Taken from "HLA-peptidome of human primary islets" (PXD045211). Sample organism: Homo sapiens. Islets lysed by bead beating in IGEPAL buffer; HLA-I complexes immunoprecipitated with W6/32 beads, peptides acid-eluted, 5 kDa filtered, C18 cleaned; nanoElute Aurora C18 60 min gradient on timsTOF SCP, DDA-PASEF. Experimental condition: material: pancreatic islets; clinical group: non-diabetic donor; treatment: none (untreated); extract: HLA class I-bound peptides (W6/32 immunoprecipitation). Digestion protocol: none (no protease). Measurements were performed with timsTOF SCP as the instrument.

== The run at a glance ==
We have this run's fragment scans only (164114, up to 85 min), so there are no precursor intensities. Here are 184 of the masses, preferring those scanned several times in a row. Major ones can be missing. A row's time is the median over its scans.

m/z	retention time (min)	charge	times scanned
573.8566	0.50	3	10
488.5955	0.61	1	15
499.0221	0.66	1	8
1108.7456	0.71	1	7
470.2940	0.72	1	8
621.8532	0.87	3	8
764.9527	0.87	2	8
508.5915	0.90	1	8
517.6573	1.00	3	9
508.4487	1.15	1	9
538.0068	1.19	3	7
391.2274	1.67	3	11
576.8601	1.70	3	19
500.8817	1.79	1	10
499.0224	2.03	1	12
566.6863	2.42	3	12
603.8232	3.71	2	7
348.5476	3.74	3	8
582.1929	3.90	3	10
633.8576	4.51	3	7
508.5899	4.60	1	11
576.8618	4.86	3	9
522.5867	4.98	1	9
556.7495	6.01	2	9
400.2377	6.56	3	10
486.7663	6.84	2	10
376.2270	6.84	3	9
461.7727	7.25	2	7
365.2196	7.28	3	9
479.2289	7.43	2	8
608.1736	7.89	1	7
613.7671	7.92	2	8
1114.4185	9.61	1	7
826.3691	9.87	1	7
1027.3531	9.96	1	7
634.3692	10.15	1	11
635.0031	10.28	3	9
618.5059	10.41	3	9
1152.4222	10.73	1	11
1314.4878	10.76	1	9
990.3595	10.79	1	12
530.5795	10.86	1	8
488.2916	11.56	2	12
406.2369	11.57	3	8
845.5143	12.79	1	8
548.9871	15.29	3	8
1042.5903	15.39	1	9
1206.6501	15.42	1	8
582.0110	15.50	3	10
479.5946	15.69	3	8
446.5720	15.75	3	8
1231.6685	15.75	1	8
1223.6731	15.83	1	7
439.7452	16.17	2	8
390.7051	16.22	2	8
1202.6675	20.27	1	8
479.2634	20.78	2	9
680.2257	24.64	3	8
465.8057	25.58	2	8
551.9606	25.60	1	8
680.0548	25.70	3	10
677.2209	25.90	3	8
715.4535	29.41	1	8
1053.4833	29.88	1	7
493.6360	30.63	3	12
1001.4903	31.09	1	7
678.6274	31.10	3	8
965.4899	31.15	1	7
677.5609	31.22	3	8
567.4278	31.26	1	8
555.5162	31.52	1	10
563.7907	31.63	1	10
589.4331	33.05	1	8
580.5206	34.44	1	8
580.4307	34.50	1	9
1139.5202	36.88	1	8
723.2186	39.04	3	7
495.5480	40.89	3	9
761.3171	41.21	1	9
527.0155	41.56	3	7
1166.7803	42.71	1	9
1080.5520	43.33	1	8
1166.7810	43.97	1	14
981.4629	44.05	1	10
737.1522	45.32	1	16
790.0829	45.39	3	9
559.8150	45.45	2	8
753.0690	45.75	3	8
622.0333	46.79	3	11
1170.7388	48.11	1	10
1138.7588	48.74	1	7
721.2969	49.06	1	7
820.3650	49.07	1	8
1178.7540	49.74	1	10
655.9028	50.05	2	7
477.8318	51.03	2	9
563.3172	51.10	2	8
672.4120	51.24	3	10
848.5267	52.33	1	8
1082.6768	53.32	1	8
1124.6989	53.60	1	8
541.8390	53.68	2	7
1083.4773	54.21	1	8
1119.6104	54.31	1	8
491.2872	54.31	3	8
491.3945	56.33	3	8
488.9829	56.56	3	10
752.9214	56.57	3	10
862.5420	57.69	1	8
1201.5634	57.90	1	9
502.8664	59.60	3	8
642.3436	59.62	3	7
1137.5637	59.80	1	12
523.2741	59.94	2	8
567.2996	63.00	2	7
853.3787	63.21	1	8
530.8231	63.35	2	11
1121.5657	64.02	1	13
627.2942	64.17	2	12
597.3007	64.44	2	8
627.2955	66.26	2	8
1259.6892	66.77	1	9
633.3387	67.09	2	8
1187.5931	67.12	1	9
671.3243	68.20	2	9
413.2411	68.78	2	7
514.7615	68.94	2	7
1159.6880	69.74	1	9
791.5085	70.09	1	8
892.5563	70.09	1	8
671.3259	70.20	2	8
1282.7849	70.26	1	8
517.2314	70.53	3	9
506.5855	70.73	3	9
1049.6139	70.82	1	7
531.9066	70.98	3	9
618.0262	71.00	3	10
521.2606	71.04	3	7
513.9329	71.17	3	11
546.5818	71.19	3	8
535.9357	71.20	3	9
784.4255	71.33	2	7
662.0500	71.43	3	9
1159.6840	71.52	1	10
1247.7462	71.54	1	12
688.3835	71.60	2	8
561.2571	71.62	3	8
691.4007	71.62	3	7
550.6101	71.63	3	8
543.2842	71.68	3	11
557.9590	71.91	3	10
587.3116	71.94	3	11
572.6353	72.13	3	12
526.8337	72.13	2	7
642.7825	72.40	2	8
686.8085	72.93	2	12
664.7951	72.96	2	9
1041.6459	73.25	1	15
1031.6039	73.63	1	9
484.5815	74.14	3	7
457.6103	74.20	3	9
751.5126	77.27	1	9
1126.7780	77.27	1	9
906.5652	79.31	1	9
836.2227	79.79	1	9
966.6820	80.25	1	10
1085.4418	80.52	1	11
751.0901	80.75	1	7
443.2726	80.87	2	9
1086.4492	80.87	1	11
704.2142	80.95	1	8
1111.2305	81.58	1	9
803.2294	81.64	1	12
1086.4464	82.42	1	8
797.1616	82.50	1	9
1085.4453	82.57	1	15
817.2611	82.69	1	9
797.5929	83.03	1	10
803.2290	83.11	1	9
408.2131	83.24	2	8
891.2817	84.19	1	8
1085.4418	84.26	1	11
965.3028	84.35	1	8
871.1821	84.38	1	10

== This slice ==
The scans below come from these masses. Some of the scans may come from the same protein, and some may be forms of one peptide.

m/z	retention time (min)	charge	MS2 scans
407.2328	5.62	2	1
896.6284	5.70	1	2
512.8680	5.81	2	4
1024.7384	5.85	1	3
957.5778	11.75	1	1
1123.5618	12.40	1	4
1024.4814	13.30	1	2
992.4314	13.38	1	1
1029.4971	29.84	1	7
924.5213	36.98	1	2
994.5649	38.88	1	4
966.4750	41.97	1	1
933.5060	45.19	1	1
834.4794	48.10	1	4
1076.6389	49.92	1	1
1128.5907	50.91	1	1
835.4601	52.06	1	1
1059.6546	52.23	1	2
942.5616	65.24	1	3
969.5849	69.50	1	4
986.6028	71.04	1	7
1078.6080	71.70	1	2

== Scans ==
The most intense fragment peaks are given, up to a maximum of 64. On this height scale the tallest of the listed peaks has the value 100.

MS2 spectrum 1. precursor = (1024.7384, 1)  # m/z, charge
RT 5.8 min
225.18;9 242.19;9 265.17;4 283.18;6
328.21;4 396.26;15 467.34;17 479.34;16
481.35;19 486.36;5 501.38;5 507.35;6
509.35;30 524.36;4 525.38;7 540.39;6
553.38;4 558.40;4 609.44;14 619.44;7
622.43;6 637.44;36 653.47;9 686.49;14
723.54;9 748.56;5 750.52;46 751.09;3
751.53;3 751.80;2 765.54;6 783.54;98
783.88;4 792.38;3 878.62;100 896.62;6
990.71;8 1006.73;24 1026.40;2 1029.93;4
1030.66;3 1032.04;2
Rank 1: KLPKGILKK, probability 98%
Explained peaks: 242.19 = b2, 283.18 = internal PKG, 396.26 = internal LPKG, 467.34 = b4, 501.38 = y4, 509.35 = internal PKGIL, 524.36 = b5, 558.40 = y5, 609.44 = a6, 619.44 = b6-H2O, 637.44 = b6, 686.49 = y6, 750.52 = b7, 751.53 = b7 13C, 783.54 = y7, 878.62 = b8, 896.62 = y8, 1006.73 = p-H2O

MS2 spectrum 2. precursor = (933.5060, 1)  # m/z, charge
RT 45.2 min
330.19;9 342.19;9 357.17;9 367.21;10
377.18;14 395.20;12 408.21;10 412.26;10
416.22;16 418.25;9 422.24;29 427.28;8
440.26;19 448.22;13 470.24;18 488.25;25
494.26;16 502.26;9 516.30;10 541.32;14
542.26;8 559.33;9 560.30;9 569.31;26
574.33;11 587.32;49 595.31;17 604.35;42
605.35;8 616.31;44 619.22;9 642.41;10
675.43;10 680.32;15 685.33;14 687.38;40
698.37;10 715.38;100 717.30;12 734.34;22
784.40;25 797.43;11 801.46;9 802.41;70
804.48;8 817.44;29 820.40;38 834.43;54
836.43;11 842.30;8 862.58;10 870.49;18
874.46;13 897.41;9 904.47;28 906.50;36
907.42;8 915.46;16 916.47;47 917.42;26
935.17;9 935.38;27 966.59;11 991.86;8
Rank 1: VPAATFQSI, probability 98%
Explained peaks: 377.18 = internal TFQ, 412.26 = a5, 422.24 = b5-H2O, 440.26 = b5, 448.22 = internal ATFQ, 488.25 = internal PAATF, 494.26 = y4, 559.33 = a6, 569.31 = b6-H2O, 587.32 = b6, 595.31 = y5, 616.31 = internal PAATFQ, 687.38 = a7, 715.38 = b7, 784.40 = b8-H2O, 802.41 = b8, 834.43 = y8, 916.47 = p-NH3

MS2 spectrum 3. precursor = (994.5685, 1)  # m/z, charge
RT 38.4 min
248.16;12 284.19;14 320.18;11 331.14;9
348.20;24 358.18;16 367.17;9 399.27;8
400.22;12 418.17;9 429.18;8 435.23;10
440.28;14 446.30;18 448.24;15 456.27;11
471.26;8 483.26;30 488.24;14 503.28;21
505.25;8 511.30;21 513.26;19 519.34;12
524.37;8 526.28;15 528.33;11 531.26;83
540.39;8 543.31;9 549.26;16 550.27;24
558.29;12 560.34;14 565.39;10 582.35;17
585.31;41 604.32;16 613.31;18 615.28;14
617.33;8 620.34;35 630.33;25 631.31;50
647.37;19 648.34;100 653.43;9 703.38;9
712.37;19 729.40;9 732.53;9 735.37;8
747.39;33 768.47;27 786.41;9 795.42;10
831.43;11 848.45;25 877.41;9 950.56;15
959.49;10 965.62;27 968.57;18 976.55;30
Rank 1: SLFSNVVTK, probability 99%
Explained peaks: 248.16 = y2, 348.20 = b3, 400.22 = internal SNVV, 435.23 = b4, 446.30 = y4, 531.26 = b5-H2O, 543.31 = y5-NH3, 549.26 = b5, 560.34 = y5, 620.34 = a6, 630.33 = b6-H2O, 631.31 = b6-NH3, 647.37 = y6, 648.34 = b6, 729.40 = b7-H2O, 747.39 = b7, 831.43 = b8-NH3, 848.45 = b8, 976.55 = p-H2O

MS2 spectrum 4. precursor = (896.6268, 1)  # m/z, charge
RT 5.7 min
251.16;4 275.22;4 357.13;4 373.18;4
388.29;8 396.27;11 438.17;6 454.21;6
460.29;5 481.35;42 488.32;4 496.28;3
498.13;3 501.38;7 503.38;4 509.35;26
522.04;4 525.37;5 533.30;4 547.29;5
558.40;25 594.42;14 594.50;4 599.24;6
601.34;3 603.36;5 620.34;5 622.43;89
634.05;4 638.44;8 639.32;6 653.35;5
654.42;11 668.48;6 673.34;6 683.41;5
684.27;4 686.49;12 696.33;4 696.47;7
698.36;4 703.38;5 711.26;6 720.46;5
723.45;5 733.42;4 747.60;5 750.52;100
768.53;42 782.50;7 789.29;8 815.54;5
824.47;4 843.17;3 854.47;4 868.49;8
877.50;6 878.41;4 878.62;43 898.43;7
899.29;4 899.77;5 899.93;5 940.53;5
Against scan 1, the neutral mass is about 128.11 Da lighter. Recurring here: that scan's y4, y5 and y6. Moved by the same mass: scan 1's b8 to 750.52 (b7 here).
Rank 1: LPKGILKK, probability 95%
Explained peaks: 388.29 = y3, 396.27 = b4, 481.35 = a5, 501.38 = y4, 509.35 = b5, 558.40 = y5, 622.43 = b6, 686.49 = y6, 750.52 = b7, 878.62 = p-H2O

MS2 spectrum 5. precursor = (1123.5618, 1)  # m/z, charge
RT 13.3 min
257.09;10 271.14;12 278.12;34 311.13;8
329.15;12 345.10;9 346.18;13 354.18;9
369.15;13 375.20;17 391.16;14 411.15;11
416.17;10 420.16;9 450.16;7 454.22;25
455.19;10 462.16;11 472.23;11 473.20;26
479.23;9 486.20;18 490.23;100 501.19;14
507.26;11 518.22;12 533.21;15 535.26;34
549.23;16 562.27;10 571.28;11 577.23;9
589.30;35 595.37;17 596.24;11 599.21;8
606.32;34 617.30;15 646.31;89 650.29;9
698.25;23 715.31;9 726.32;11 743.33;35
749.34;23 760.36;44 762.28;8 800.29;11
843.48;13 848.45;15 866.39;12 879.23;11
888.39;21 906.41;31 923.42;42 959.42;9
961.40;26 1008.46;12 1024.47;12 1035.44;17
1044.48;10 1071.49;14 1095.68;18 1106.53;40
Rank 1: VTYNGVDNNK, probability 99%
Explained peaks: 271.14 = internal NGV, 278.12 = internal YN, 375.20 = y3, 490.23 = y4, 507.26 = a5, 518.22 = b5-NH3, 535.26 = b5, 571.28 = y5-H2O, 589.30 = y5, 617.30 = b6-NH3, 646.31 = y6, 743.33 = y7-NH3, 749.34 = b7, 760.36 = y7, 906.41 = y8-NH3, 923.42 = y8, 959.42 = b9-H2O, 1024.47 = y9, 1106.53 = p-NH3

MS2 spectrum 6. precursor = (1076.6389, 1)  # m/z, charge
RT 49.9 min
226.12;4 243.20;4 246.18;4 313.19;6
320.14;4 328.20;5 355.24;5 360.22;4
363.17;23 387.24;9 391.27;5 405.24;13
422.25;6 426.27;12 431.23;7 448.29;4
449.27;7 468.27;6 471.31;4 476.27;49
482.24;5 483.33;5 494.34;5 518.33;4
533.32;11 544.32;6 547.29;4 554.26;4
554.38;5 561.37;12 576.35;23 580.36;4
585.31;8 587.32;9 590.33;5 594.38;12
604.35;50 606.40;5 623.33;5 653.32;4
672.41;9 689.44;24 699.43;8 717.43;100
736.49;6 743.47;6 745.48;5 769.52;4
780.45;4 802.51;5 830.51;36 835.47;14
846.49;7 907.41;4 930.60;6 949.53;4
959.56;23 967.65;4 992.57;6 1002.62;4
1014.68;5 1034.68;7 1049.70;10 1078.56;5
Rank 1: KLYAGAILEV, probability 99%
Explained peaks: 313.19 = internal AGAI, 355.24 = internal GAIL, 360.22 = y3, 363.17 = internal YAGA, 405.24 = b3, 533.32 = b5, 544.32 = y5, 576.35 = a6, 587.32 = b6-NH3, 604.35 = b6, 672.41 = y7, 689.44 = a7, 699.43 = b7-H2O, 717.43 = b7, 802.51 = a8, 830.51 = b8, 835.47 = y8, 959.56 = b9

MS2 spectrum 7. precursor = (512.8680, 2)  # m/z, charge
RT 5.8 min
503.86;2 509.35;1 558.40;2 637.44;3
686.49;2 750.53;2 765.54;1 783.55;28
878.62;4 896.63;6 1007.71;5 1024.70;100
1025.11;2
Same neutral mass as scan 1, in a different charge state and at about the same time. The peaks in common include scan 1's b6, b7, b8, y5, y6, y7 and y8.
Rank 1: KLPKGILKK, probability 99%
Explained peaks: 503.86 = p-H2O(2+), 509.35 = internal PKGIL, 558.40 = y5, 637.44 = b6, 686.49 = y6, 750.53 = b7, 783.55 = y7, 878.62 = b8, 896.63 = y8

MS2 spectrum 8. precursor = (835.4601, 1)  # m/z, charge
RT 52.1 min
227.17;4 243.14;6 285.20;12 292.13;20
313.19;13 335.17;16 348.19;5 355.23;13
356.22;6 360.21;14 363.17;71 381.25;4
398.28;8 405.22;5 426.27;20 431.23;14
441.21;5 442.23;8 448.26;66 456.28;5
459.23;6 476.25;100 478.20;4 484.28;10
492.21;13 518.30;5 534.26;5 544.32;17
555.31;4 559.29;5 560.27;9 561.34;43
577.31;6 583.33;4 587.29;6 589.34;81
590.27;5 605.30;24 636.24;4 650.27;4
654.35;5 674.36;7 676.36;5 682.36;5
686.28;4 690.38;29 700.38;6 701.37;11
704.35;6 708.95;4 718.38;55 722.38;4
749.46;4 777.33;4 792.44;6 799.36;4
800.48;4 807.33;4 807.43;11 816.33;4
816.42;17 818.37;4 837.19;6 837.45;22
Relative to scan 6, this peptide measures about 241.18 Da lighter. The peaks in common include scan 6's y3. Shifted by that mass: scan 6's b5 to 292.13 (b3 here), b6 to 363.17 (b4 here), b7 to 476.25 (b5 here), b8 to 589.34 (b6 here), b9 to 718.38 (b7 here).
Rank 1: YAGAILEV, probability 98%
Explained peaks: 227.17 = internal IL, 292.13 = b3, 313.19 = internal AGAI, 335.17 = a4, 355.23 = internal GAIL, 356.22 = internal ILE, 360.21 = y3, 363.17 = b4, 448.26 = a5, 476.25 = b5, 561.34 = a6, 589.34 = b6, 690.38 = a7, 700.38 = b7-H2O, 718.38 = b7

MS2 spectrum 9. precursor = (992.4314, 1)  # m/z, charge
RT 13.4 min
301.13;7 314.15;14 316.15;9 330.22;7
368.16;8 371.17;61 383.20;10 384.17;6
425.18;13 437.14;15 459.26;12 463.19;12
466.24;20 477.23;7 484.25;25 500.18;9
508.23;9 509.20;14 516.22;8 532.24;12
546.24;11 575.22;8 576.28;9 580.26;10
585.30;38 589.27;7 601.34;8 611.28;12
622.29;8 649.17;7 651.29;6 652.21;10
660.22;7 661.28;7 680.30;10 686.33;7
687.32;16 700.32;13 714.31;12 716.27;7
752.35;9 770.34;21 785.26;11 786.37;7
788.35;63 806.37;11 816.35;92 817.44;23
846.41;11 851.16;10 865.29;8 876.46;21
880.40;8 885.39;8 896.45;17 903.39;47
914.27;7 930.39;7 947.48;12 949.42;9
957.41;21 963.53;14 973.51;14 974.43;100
Rank 1: EYDTLGHSA, probability 99%
Explained peaks: 314.15 = y3, 371.17 = y4, 466.24 = y5-H2O, 484.25 = y5, 509.20 = b4, 585.30 = y6, 622.29 = b5, 661.28 = b6-H2O, 700.32 = y7, 788.35 = a7, 816.35 = b7, 885.39 = b8-H2O, 903.39 = b8, 974.43 = p-H2O

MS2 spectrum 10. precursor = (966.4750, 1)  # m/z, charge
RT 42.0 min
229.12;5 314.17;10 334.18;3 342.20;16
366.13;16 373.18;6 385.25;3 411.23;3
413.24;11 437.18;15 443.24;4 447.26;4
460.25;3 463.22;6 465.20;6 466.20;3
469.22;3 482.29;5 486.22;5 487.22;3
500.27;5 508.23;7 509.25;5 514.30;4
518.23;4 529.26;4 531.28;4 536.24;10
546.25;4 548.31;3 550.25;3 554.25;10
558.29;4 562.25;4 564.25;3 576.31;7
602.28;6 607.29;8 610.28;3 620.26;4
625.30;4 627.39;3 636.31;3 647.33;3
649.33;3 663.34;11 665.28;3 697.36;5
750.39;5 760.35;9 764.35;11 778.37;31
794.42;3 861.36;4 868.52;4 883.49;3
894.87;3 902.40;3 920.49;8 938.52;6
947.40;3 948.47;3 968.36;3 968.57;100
Rank 1: VEIAYSDVA, probability 99%
Explained peaks: 229.12 = b2, 314.17 = internal EIA, 342.20 = b3, 366.13 = internal YSD, 373.18 = y4-H2O, 385.25 = a4, 413.24 = b4, 437.18 = internal AYSD, 465.20 = internal YSDV, 536.24 = y5-H2O, 548.31 = a5, 554.25 = y5, 558.29 = b5-H2O, 576.31 = b5, 607.29 = y6-H2O, 625.30 = y6, 663.34 = b6, 760.35 = b7-H2O, 778.37 = b7, 948.47 = p-H2O

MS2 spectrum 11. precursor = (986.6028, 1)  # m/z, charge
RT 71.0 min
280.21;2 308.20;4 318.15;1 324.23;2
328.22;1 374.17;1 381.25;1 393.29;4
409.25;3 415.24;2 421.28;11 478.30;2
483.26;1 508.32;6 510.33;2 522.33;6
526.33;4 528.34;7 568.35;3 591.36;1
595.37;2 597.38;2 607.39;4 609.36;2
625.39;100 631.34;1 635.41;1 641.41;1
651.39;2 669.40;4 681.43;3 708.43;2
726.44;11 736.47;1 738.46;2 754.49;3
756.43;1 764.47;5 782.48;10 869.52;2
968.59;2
Rank 1: FLTPPLLSV, probability 99%
Explained peaks: 308.20 = internal PPL, 324.23 = internal PLL, 409.25 = internal LTPP, 421.28 = internal PPLL, 508.32 = internal PPLLS, 510.33 = y5-H2O, 528.34 = y5, 607.39 = y6-H2O, 625.39 = y6, 641.41 = a6, 651.39 = b6-H2O, 669.40 = b6, 708.43 = y7-H2O, 726.44 = y7, 754.49 = a7, 764.47 = b7-H2O, 782.48 = b7, 869.52 = b8, 968.59 = p-H2O

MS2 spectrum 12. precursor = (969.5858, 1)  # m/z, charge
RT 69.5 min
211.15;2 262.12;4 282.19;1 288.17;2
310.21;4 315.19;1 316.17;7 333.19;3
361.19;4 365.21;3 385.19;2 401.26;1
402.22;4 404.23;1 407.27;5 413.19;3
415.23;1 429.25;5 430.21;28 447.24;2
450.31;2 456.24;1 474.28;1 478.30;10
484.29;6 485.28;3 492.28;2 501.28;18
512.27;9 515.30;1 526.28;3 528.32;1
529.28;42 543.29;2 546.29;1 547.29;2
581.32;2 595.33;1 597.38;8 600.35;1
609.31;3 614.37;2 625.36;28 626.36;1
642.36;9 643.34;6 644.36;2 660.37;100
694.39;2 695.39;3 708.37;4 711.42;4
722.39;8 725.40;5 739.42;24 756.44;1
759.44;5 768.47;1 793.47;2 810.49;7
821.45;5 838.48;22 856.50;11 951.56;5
Rank 1: LPVPAFNVI, probability 99%
Explained peaks: 211.15 = b2, 262.12 = internal FN, 310.21 = b3, 316.17 = internal PAF, 361.19 = internal FNV, 407.27 = b4, 415.23 = internal VPAF, 430.21 = internal PAFN, 450.31 = a5, 474.28 = y4-H2O, 478.30 = b5, 492.28 = y4, 529.28 = internal PAFNV, 546.29 = y5-NH3, 597.38 = a6, 625.36 = b6, 626.36 = b6 13C, 643.34 = y6-NH3, 660.37 = y6, 711.42 = a7, 722.39 = b7-NH3, 739.42 = b7, 759.44 = y7, 810.49 = a8, 821.45 = b8-NH3, 838.48 = b8, 856.50 = y8, 951.56 = p-H2O

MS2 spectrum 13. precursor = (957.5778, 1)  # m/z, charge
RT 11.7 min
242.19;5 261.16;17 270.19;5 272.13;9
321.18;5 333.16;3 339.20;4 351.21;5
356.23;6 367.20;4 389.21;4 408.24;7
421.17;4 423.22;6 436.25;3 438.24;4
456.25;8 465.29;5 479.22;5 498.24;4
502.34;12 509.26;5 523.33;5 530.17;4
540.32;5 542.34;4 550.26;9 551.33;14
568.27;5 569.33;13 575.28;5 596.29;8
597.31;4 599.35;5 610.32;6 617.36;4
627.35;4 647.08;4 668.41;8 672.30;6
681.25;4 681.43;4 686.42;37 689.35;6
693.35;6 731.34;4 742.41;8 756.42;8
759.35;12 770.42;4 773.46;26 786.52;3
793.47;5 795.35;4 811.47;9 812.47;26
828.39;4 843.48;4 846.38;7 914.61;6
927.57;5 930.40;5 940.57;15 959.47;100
Rank 1: ALSPSLKNK, probability 95%
Explained peaks: 261.16 = y2, 272.13 = internal SPS, 351.21 = b4-H2O, 356.23 = internal LKN, 438.24 = b5-H2O, 456.25 = b5, 502.34 = y4, 540.32 = internal PSLKN, 551.33 = b6-H2O, 569.33 = b6, 668.41 = y6-H2O, 686.42 = y6, 756.42 = y7-NH3, 773.46 = y7, 793.47 = b8-H2O, 811.47 = b8, 940.57 = p-NH3

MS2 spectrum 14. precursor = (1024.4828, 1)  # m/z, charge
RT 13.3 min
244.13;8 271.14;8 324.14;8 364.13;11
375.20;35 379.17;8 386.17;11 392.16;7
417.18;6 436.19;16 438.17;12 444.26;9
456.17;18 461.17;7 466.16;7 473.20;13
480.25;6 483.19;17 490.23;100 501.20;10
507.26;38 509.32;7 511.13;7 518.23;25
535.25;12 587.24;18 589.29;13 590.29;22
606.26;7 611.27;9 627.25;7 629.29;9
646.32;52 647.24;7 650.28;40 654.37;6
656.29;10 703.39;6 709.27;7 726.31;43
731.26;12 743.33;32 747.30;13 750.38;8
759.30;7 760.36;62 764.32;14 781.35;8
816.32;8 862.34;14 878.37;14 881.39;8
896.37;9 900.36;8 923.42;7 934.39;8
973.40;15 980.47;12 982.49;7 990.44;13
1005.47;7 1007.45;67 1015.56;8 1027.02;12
Relative to scan 5, this peptide measures about 99.08 Da lighter. Recurring here: scan 5's y3, y4, y5, y6, y7 and y8. Moved by the same mass: that scan's b5 to 436.19 (b4 here), b7 to 650.28 (b6 here).
Rank 1: TYNGVDNNK, probability 99%
Explained peaks: 271.14 = internal NGV, 375.20 = y3, 379.17 = b3, 386.17 = internal NGVD, 436.19 = b4, 473.20 = y4-NH3, 490.23 = y4, 507.26 = a5, 518.23 = b5-NH3, 535.25 = b5, 589.29 = y5, 629.29 = y6-NH3, 646.32 = y6, 650.28 = b6, 743.33 = y7-NH3, 747.30 = b7-NH3, 760.36 = y7, 764.32 = b7, 878.37 = b8, 923.42 = y8, 1007.45 = p-NH3

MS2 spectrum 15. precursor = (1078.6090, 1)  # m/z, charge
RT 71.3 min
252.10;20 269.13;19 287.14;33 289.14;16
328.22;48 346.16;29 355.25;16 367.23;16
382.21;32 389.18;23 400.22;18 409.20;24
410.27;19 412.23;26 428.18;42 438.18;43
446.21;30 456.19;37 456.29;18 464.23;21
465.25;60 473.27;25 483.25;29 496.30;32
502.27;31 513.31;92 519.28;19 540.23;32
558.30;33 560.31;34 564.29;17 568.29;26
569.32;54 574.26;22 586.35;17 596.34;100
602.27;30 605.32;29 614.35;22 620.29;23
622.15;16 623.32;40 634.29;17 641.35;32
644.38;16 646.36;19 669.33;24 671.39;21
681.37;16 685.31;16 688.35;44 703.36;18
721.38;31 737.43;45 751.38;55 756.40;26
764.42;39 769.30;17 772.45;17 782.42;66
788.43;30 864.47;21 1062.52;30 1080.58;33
Rank 1: TIIQGTWFL, probability 99%
Explained peaks: 269.13 = internal QGT-H2O, 287.14 = internal QGT, 328.22 = b3, 400.22 = internal IQGT, 456.29 = b4, 465.25 = y3, 513.31 = b5, 586.35 = a6, 596.34 = b6-H2O, 605.32 = y5-H2O, 614.35 = b6, 623.32 = y5, 751.38 = y6, 782.42 = b7-H2O, 864.47 = y7

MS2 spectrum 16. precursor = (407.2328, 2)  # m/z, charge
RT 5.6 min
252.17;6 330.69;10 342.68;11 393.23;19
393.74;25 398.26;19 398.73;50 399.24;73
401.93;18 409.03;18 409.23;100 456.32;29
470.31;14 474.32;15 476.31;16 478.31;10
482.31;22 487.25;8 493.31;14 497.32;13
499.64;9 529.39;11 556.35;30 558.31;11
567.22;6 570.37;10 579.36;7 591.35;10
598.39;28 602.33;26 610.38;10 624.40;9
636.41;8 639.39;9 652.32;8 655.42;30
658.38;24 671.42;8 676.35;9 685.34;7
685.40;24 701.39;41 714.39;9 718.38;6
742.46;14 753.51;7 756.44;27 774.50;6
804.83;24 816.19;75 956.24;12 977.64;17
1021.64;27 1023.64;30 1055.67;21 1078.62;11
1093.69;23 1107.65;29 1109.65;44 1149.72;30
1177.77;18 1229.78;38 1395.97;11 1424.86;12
Rank 1: none found

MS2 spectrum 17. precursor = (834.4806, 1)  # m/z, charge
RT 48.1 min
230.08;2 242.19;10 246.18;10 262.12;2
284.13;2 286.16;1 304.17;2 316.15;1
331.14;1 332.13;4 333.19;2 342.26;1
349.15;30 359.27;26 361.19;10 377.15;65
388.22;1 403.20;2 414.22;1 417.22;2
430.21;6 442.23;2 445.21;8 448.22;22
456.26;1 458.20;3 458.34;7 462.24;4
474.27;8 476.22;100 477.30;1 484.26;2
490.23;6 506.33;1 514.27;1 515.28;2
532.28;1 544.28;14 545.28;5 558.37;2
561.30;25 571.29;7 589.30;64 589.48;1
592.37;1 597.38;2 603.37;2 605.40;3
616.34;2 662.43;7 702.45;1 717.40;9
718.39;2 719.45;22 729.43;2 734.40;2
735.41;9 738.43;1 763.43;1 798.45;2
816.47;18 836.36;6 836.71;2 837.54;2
Rank 1: DGGFVLKV, probability 98%
Explained peaks: 230.08 = b3, 242.19 = internal LK, 246.18 = y2, 262.12 = internal GGF, 304.17 = internal GFV, 349.15 = a4, 359.27 = y3, 361.19 = internal GGFV, 377.15 = b4, 448.22 = a5, 458.20 = b5-H2O, 458.34 = y4, 476.22 = b5, 561.30 = a6, 571.29 = b6-H2O, 589.30 = b6, 605.40 = y5, 662.43 = y6, 717.40 = b7, 719.45 = y7, 816.47 = p-H2O

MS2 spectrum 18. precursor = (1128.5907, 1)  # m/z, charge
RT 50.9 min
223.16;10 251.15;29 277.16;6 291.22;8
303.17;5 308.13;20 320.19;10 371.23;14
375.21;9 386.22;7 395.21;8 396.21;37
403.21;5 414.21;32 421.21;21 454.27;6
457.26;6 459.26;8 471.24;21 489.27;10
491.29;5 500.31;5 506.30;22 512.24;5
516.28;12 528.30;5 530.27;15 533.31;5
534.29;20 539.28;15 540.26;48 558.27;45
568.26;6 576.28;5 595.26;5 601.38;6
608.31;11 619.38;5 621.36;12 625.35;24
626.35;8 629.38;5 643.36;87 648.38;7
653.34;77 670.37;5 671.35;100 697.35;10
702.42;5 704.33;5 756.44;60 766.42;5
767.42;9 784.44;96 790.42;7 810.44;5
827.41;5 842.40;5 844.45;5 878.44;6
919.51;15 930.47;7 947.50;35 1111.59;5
Rank 1: HLYGSLLYY, probability 99%
Explained peaks: 223.16 = a2, 251.15 = b2, 277.16 = internal LY, 308.13 = internal YGS, 371.23 = internal GSLL, 386.22 = a3, 414.21 = b3, 421.21 = internal LYGS, 471.24 = b4, 530.27 = a5, 540.26 = b5-H2O, 558.27 = b5, 643.36 = a6, 653.34 = b6-H2O, 671.35 = b6, 697.35 = y6-H2O, 756.44 = a7, 766.42 = b7-H2O, 784.44 = b7, 878.44 = y7, 919.51 = a8, 947.50 = b8

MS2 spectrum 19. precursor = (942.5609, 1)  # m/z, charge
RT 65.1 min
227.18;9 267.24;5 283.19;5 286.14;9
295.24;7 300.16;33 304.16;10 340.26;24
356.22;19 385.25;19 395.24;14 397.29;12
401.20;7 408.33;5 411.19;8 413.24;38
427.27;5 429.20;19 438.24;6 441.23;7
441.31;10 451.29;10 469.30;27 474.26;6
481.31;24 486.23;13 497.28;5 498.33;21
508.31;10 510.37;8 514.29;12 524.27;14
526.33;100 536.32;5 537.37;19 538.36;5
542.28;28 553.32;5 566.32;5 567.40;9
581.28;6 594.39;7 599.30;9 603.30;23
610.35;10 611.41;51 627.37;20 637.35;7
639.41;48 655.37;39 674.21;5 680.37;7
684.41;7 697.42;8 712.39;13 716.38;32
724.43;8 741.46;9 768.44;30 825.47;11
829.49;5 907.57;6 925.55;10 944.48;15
Rank 1: LLLEGLEGV, probability 98%
Explained peaks: 227.18 = b2, 286.14 = y3-H2O, 300.16 = internal LEG, 304.16 = y3, 340.26 = b3, 356.22 = internal LLE, 413.24 = internal LLEG, 429.20 = internal EGLE, 441.31 = a4, 451.29 = b4-H2O, 469.30 = b4, 474.26 = y5, 498.33 = a5, 508.31 = b5-H2O, 526.33 = b5, 603.30 = y6, 611.41 = a6, 639.41 = b6, 716.38 = y7, 768.44 = b7, 825.47 = b8

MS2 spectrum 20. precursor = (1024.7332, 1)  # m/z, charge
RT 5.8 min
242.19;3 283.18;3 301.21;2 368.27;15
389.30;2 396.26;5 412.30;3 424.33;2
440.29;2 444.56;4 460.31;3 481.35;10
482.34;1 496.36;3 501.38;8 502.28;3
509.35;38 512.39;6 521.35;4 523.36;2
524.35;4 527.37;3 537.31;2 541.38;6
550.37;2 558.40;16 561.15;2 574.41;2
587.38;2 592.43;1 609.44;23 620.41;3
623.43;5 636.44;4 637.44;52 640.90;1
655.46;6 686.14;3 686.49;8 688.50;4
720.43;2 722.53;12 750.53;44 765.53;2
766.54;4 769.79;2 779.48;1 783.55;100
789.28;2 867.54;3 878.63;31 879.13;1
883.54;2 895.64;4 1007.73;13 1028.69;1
The same neutral mass as scan 7, at another charge and at about the same time. Shared peaks include scan 7's b6, b7, b8, y5, y6 and y7.
Rank 1: KLPKGILKK, probability 95%
Explained peaks: 242.19 = b2, 283.18 = internal PKG, 396.26 = internal LPKG, 412.30 = internal KGIL, 496.36 = a5, 501.38 = y4, 509.35 = internal PKGIL, 524.35 = b5, 541.38 = y5-NH3, 558.40 = y5, 609.44 = a6, 620.41 = b6-NH3, 637.44 = b6, 686.49 = y6, 722.53 = a7, 750.53 = b7, 766.54 = y7-NH3, 783.55 = y7, 878.63 = b8

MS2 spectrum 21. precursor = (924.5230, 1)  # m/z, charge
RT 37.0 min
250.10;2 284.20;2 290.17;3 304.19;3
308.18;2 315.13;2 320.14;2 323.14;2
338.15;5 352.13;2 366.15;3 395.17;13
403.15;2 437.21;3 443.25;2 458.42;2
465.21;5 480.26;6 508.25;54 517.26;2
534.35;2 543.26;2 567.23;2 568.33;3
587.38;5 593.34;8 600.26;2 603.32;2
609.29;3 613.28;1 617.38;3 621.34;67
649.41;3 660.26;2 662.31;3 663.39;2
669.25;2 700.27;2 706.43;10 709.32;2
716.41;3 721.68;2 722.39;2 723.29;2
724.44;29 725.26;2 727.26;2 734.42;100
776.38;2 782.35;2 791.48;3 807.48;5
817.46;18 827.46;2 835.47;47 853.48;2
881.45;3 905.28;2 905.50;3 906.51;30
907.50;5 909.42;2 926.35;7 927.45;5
Rank 1: AEHGLLLTA, probability 99%
Explained peaks: 284.20 = internal GLL, 304.19 = y3, 308.18 = internal HGL, 338.15 = b3, 395.17 = b4, 480.26 = a5, 508.25 = b5, 587.38 = y6, 593.34 = a6, 603.32 = b6-H2O, 621.34 = b6, 706.43 = y7-H2O, 716.41 = b7-H2O, 724.44 = y7, 734.42 = b7, 807.48 = a8, 817.46 = b8-H2O, 835.47 = b8, 853.48 = y8, 906.51 = p-H2O, 907.50 = p-NH3

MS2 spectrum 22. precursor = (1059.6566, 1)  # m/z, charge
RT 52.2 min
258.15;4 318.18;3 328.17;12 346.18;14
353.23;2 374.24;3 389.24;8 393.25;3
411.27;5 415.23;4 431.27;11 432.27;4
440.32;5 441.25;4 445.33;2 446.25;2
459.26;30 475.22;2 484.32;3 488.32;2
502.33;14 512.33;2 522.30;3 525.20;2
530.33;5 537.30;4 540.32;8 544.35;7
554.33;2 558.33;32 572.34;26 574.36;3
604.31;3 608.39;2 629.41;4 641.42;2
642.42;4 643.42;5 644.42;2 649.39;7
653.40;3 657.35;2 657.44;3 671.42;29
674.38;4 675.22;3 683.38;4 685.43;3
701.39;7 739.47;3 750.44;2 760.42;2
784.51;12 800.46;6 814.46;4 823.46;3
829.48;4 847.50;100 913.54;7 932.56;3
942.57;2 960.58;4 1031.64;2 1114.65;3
Rank 1: VLPTFILEK, probability 99%
Explained peaks: 258.15 = y2-H2O, 328.17 = internal PTF-H2O, 346.18 = internal PTF, 374.24 = internal FIL, 389.24 = y3, 393.25 = b4-H2O, 411.27 = b4, 459.26 = internal LPTF, 484.32 = y4-H2O, 502.33 = y4, 530.33 = a5, 540.32 = b5-H2O, 558.33 = b5, 572.34 = internal PTFIL, 643.42 = a6, 649.39 = y5, 653.40 = b6-H2O, 671.42 = b6, 701.39 = internal PTFILE, 750.44 = y6, 784.51 = b7, 829.48 = y7-H2O, 847.50 = y7, 913.54 = b8, 942.57 = y8-H2O, 960.58 = y8

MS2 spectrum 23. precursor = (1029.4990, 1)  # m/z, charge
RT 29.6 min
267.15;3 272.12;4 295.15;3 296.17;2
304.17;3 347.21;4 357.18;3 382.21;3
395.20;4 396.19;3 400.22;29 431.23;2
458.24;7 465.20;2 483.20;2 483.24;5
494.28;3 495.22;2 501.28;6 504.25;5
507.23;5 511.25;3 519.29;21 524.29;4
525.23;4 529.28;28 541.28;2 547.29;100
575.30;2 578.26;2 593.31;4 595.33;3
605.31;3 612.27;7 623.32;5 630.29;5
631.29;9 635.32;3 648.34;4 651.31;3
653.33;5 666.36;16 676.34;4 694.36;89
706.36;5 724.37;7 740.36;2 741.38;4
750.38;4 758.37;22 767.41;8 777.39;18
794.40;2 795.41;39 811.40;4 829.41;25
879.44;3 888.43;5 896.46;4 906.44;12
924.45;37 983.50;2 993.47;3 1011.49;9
Rank 1: AEAKFFTES, probability 99%
Explained peaks: 267.15 = internal FF-CO, 272.12 = b3, 295.15 = internal FF, 347.21 = internal AKF, 382.21 = b4-H2O, 396.19 = internal FFT, 400.22 = b4, 465.20 = y4-H2O, 483.20 = y4, 494.28 = internal AKFF, 519.29 = a5, 524.29 = internal KFFT, 525.23 = internal FFTE, 529.28 = b5-H2O, 547.29 = b5, 612.27 = y5-H2O, 630.29 = y5, 666.36 = a6, 676.34 = b6-H2O, 694.36 = b6, 740.36 = y6-H2O, 758.37 = y6, 767.41 = a7, 777.39 = b7-H2O, 795.41 = b7, 811.40 = y7-H2O, 829.41 = y7, 896.46 = a8, 906.44 = b8-H2O, 924.45 = b8, 1011.49 = p-H2O

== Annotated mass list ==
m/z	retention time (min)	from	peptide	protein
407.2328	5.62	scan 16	unassigned	-
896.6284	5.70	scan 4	LPKGILKK	NUAK2
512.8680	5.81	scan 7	KLPKGILKK	NUAK2
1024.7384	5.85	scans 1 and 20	KLPKGILKK	NUAK2
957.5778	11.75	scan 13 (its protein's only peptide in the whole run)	ALSPSLKNK	SETX (rests on one peptide)
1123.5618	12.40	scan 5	VTYNGVDNNK	SEPTIN7
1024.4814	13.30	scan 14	TYNGVDNNK	SEPTIN7
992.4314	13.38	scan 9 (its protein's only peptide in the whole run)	EYDTLGHSA	DNAJB9 (rests on one peptide)
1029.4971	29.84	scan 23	AEAKFFTES	SND1
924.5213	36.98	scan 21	AEHGLLLTA	OBSL1
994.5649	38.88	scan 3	SLFSNVVTK	ATIC
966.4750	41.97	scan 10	VEIAYSDVA	CLIC4
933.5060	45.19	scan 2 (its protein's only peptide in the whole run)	VPAATFQSI	EP400 (rests on one peptide)
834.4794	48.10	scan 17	DGGFVLKV	OBSL1
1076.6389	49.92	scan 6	KLYAGAILEV	SELENOF
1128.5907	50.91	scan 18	HLYGSLLYY	NUP205
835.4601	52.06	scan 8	YAGAILEV	SELENOF
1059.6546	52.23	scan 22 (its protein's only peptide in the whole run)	VLPTFILEK	OSBPL11 (or a close relative) (rests on one peptide)
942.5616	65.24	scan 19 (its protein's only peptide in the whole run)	LLLEGLEGV	GSDMD (rests on one peptide)
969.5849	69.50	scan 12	LPVPAFNVI	ENO1 (or a close relative)
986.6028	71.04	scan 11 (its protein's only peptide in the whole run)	FLTPPLLSV	AP2A1 (rests on one peptide)
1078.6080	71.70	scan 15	TIIQGTWFL	OBSL1

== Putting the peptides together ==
- Scans 1, 4, 7 and 20: 2 peptides of NUAK family SNF1-like kinase 2 (NUAK2, Q9H093). These scans cover residues 405-413 of its 628 residues.
- Scans 5 and 14: 2 peptides of Septin-7 (SEPTIN7, Q16181). These scans cover residues 317-326 of its 437 residues.
- Scans 6 and 8: 2 peptides of Selenoprotein F (SELENOF, O60613). These scans cover residues 84-93 of its 165 residues.
- Scans 15, 17 and 21: 3 peptides of Obscurin-like protein 1 (OBSL1, O75147). These scans cover residues 65-73, 299-306 and 641-649 of its 1896 residues.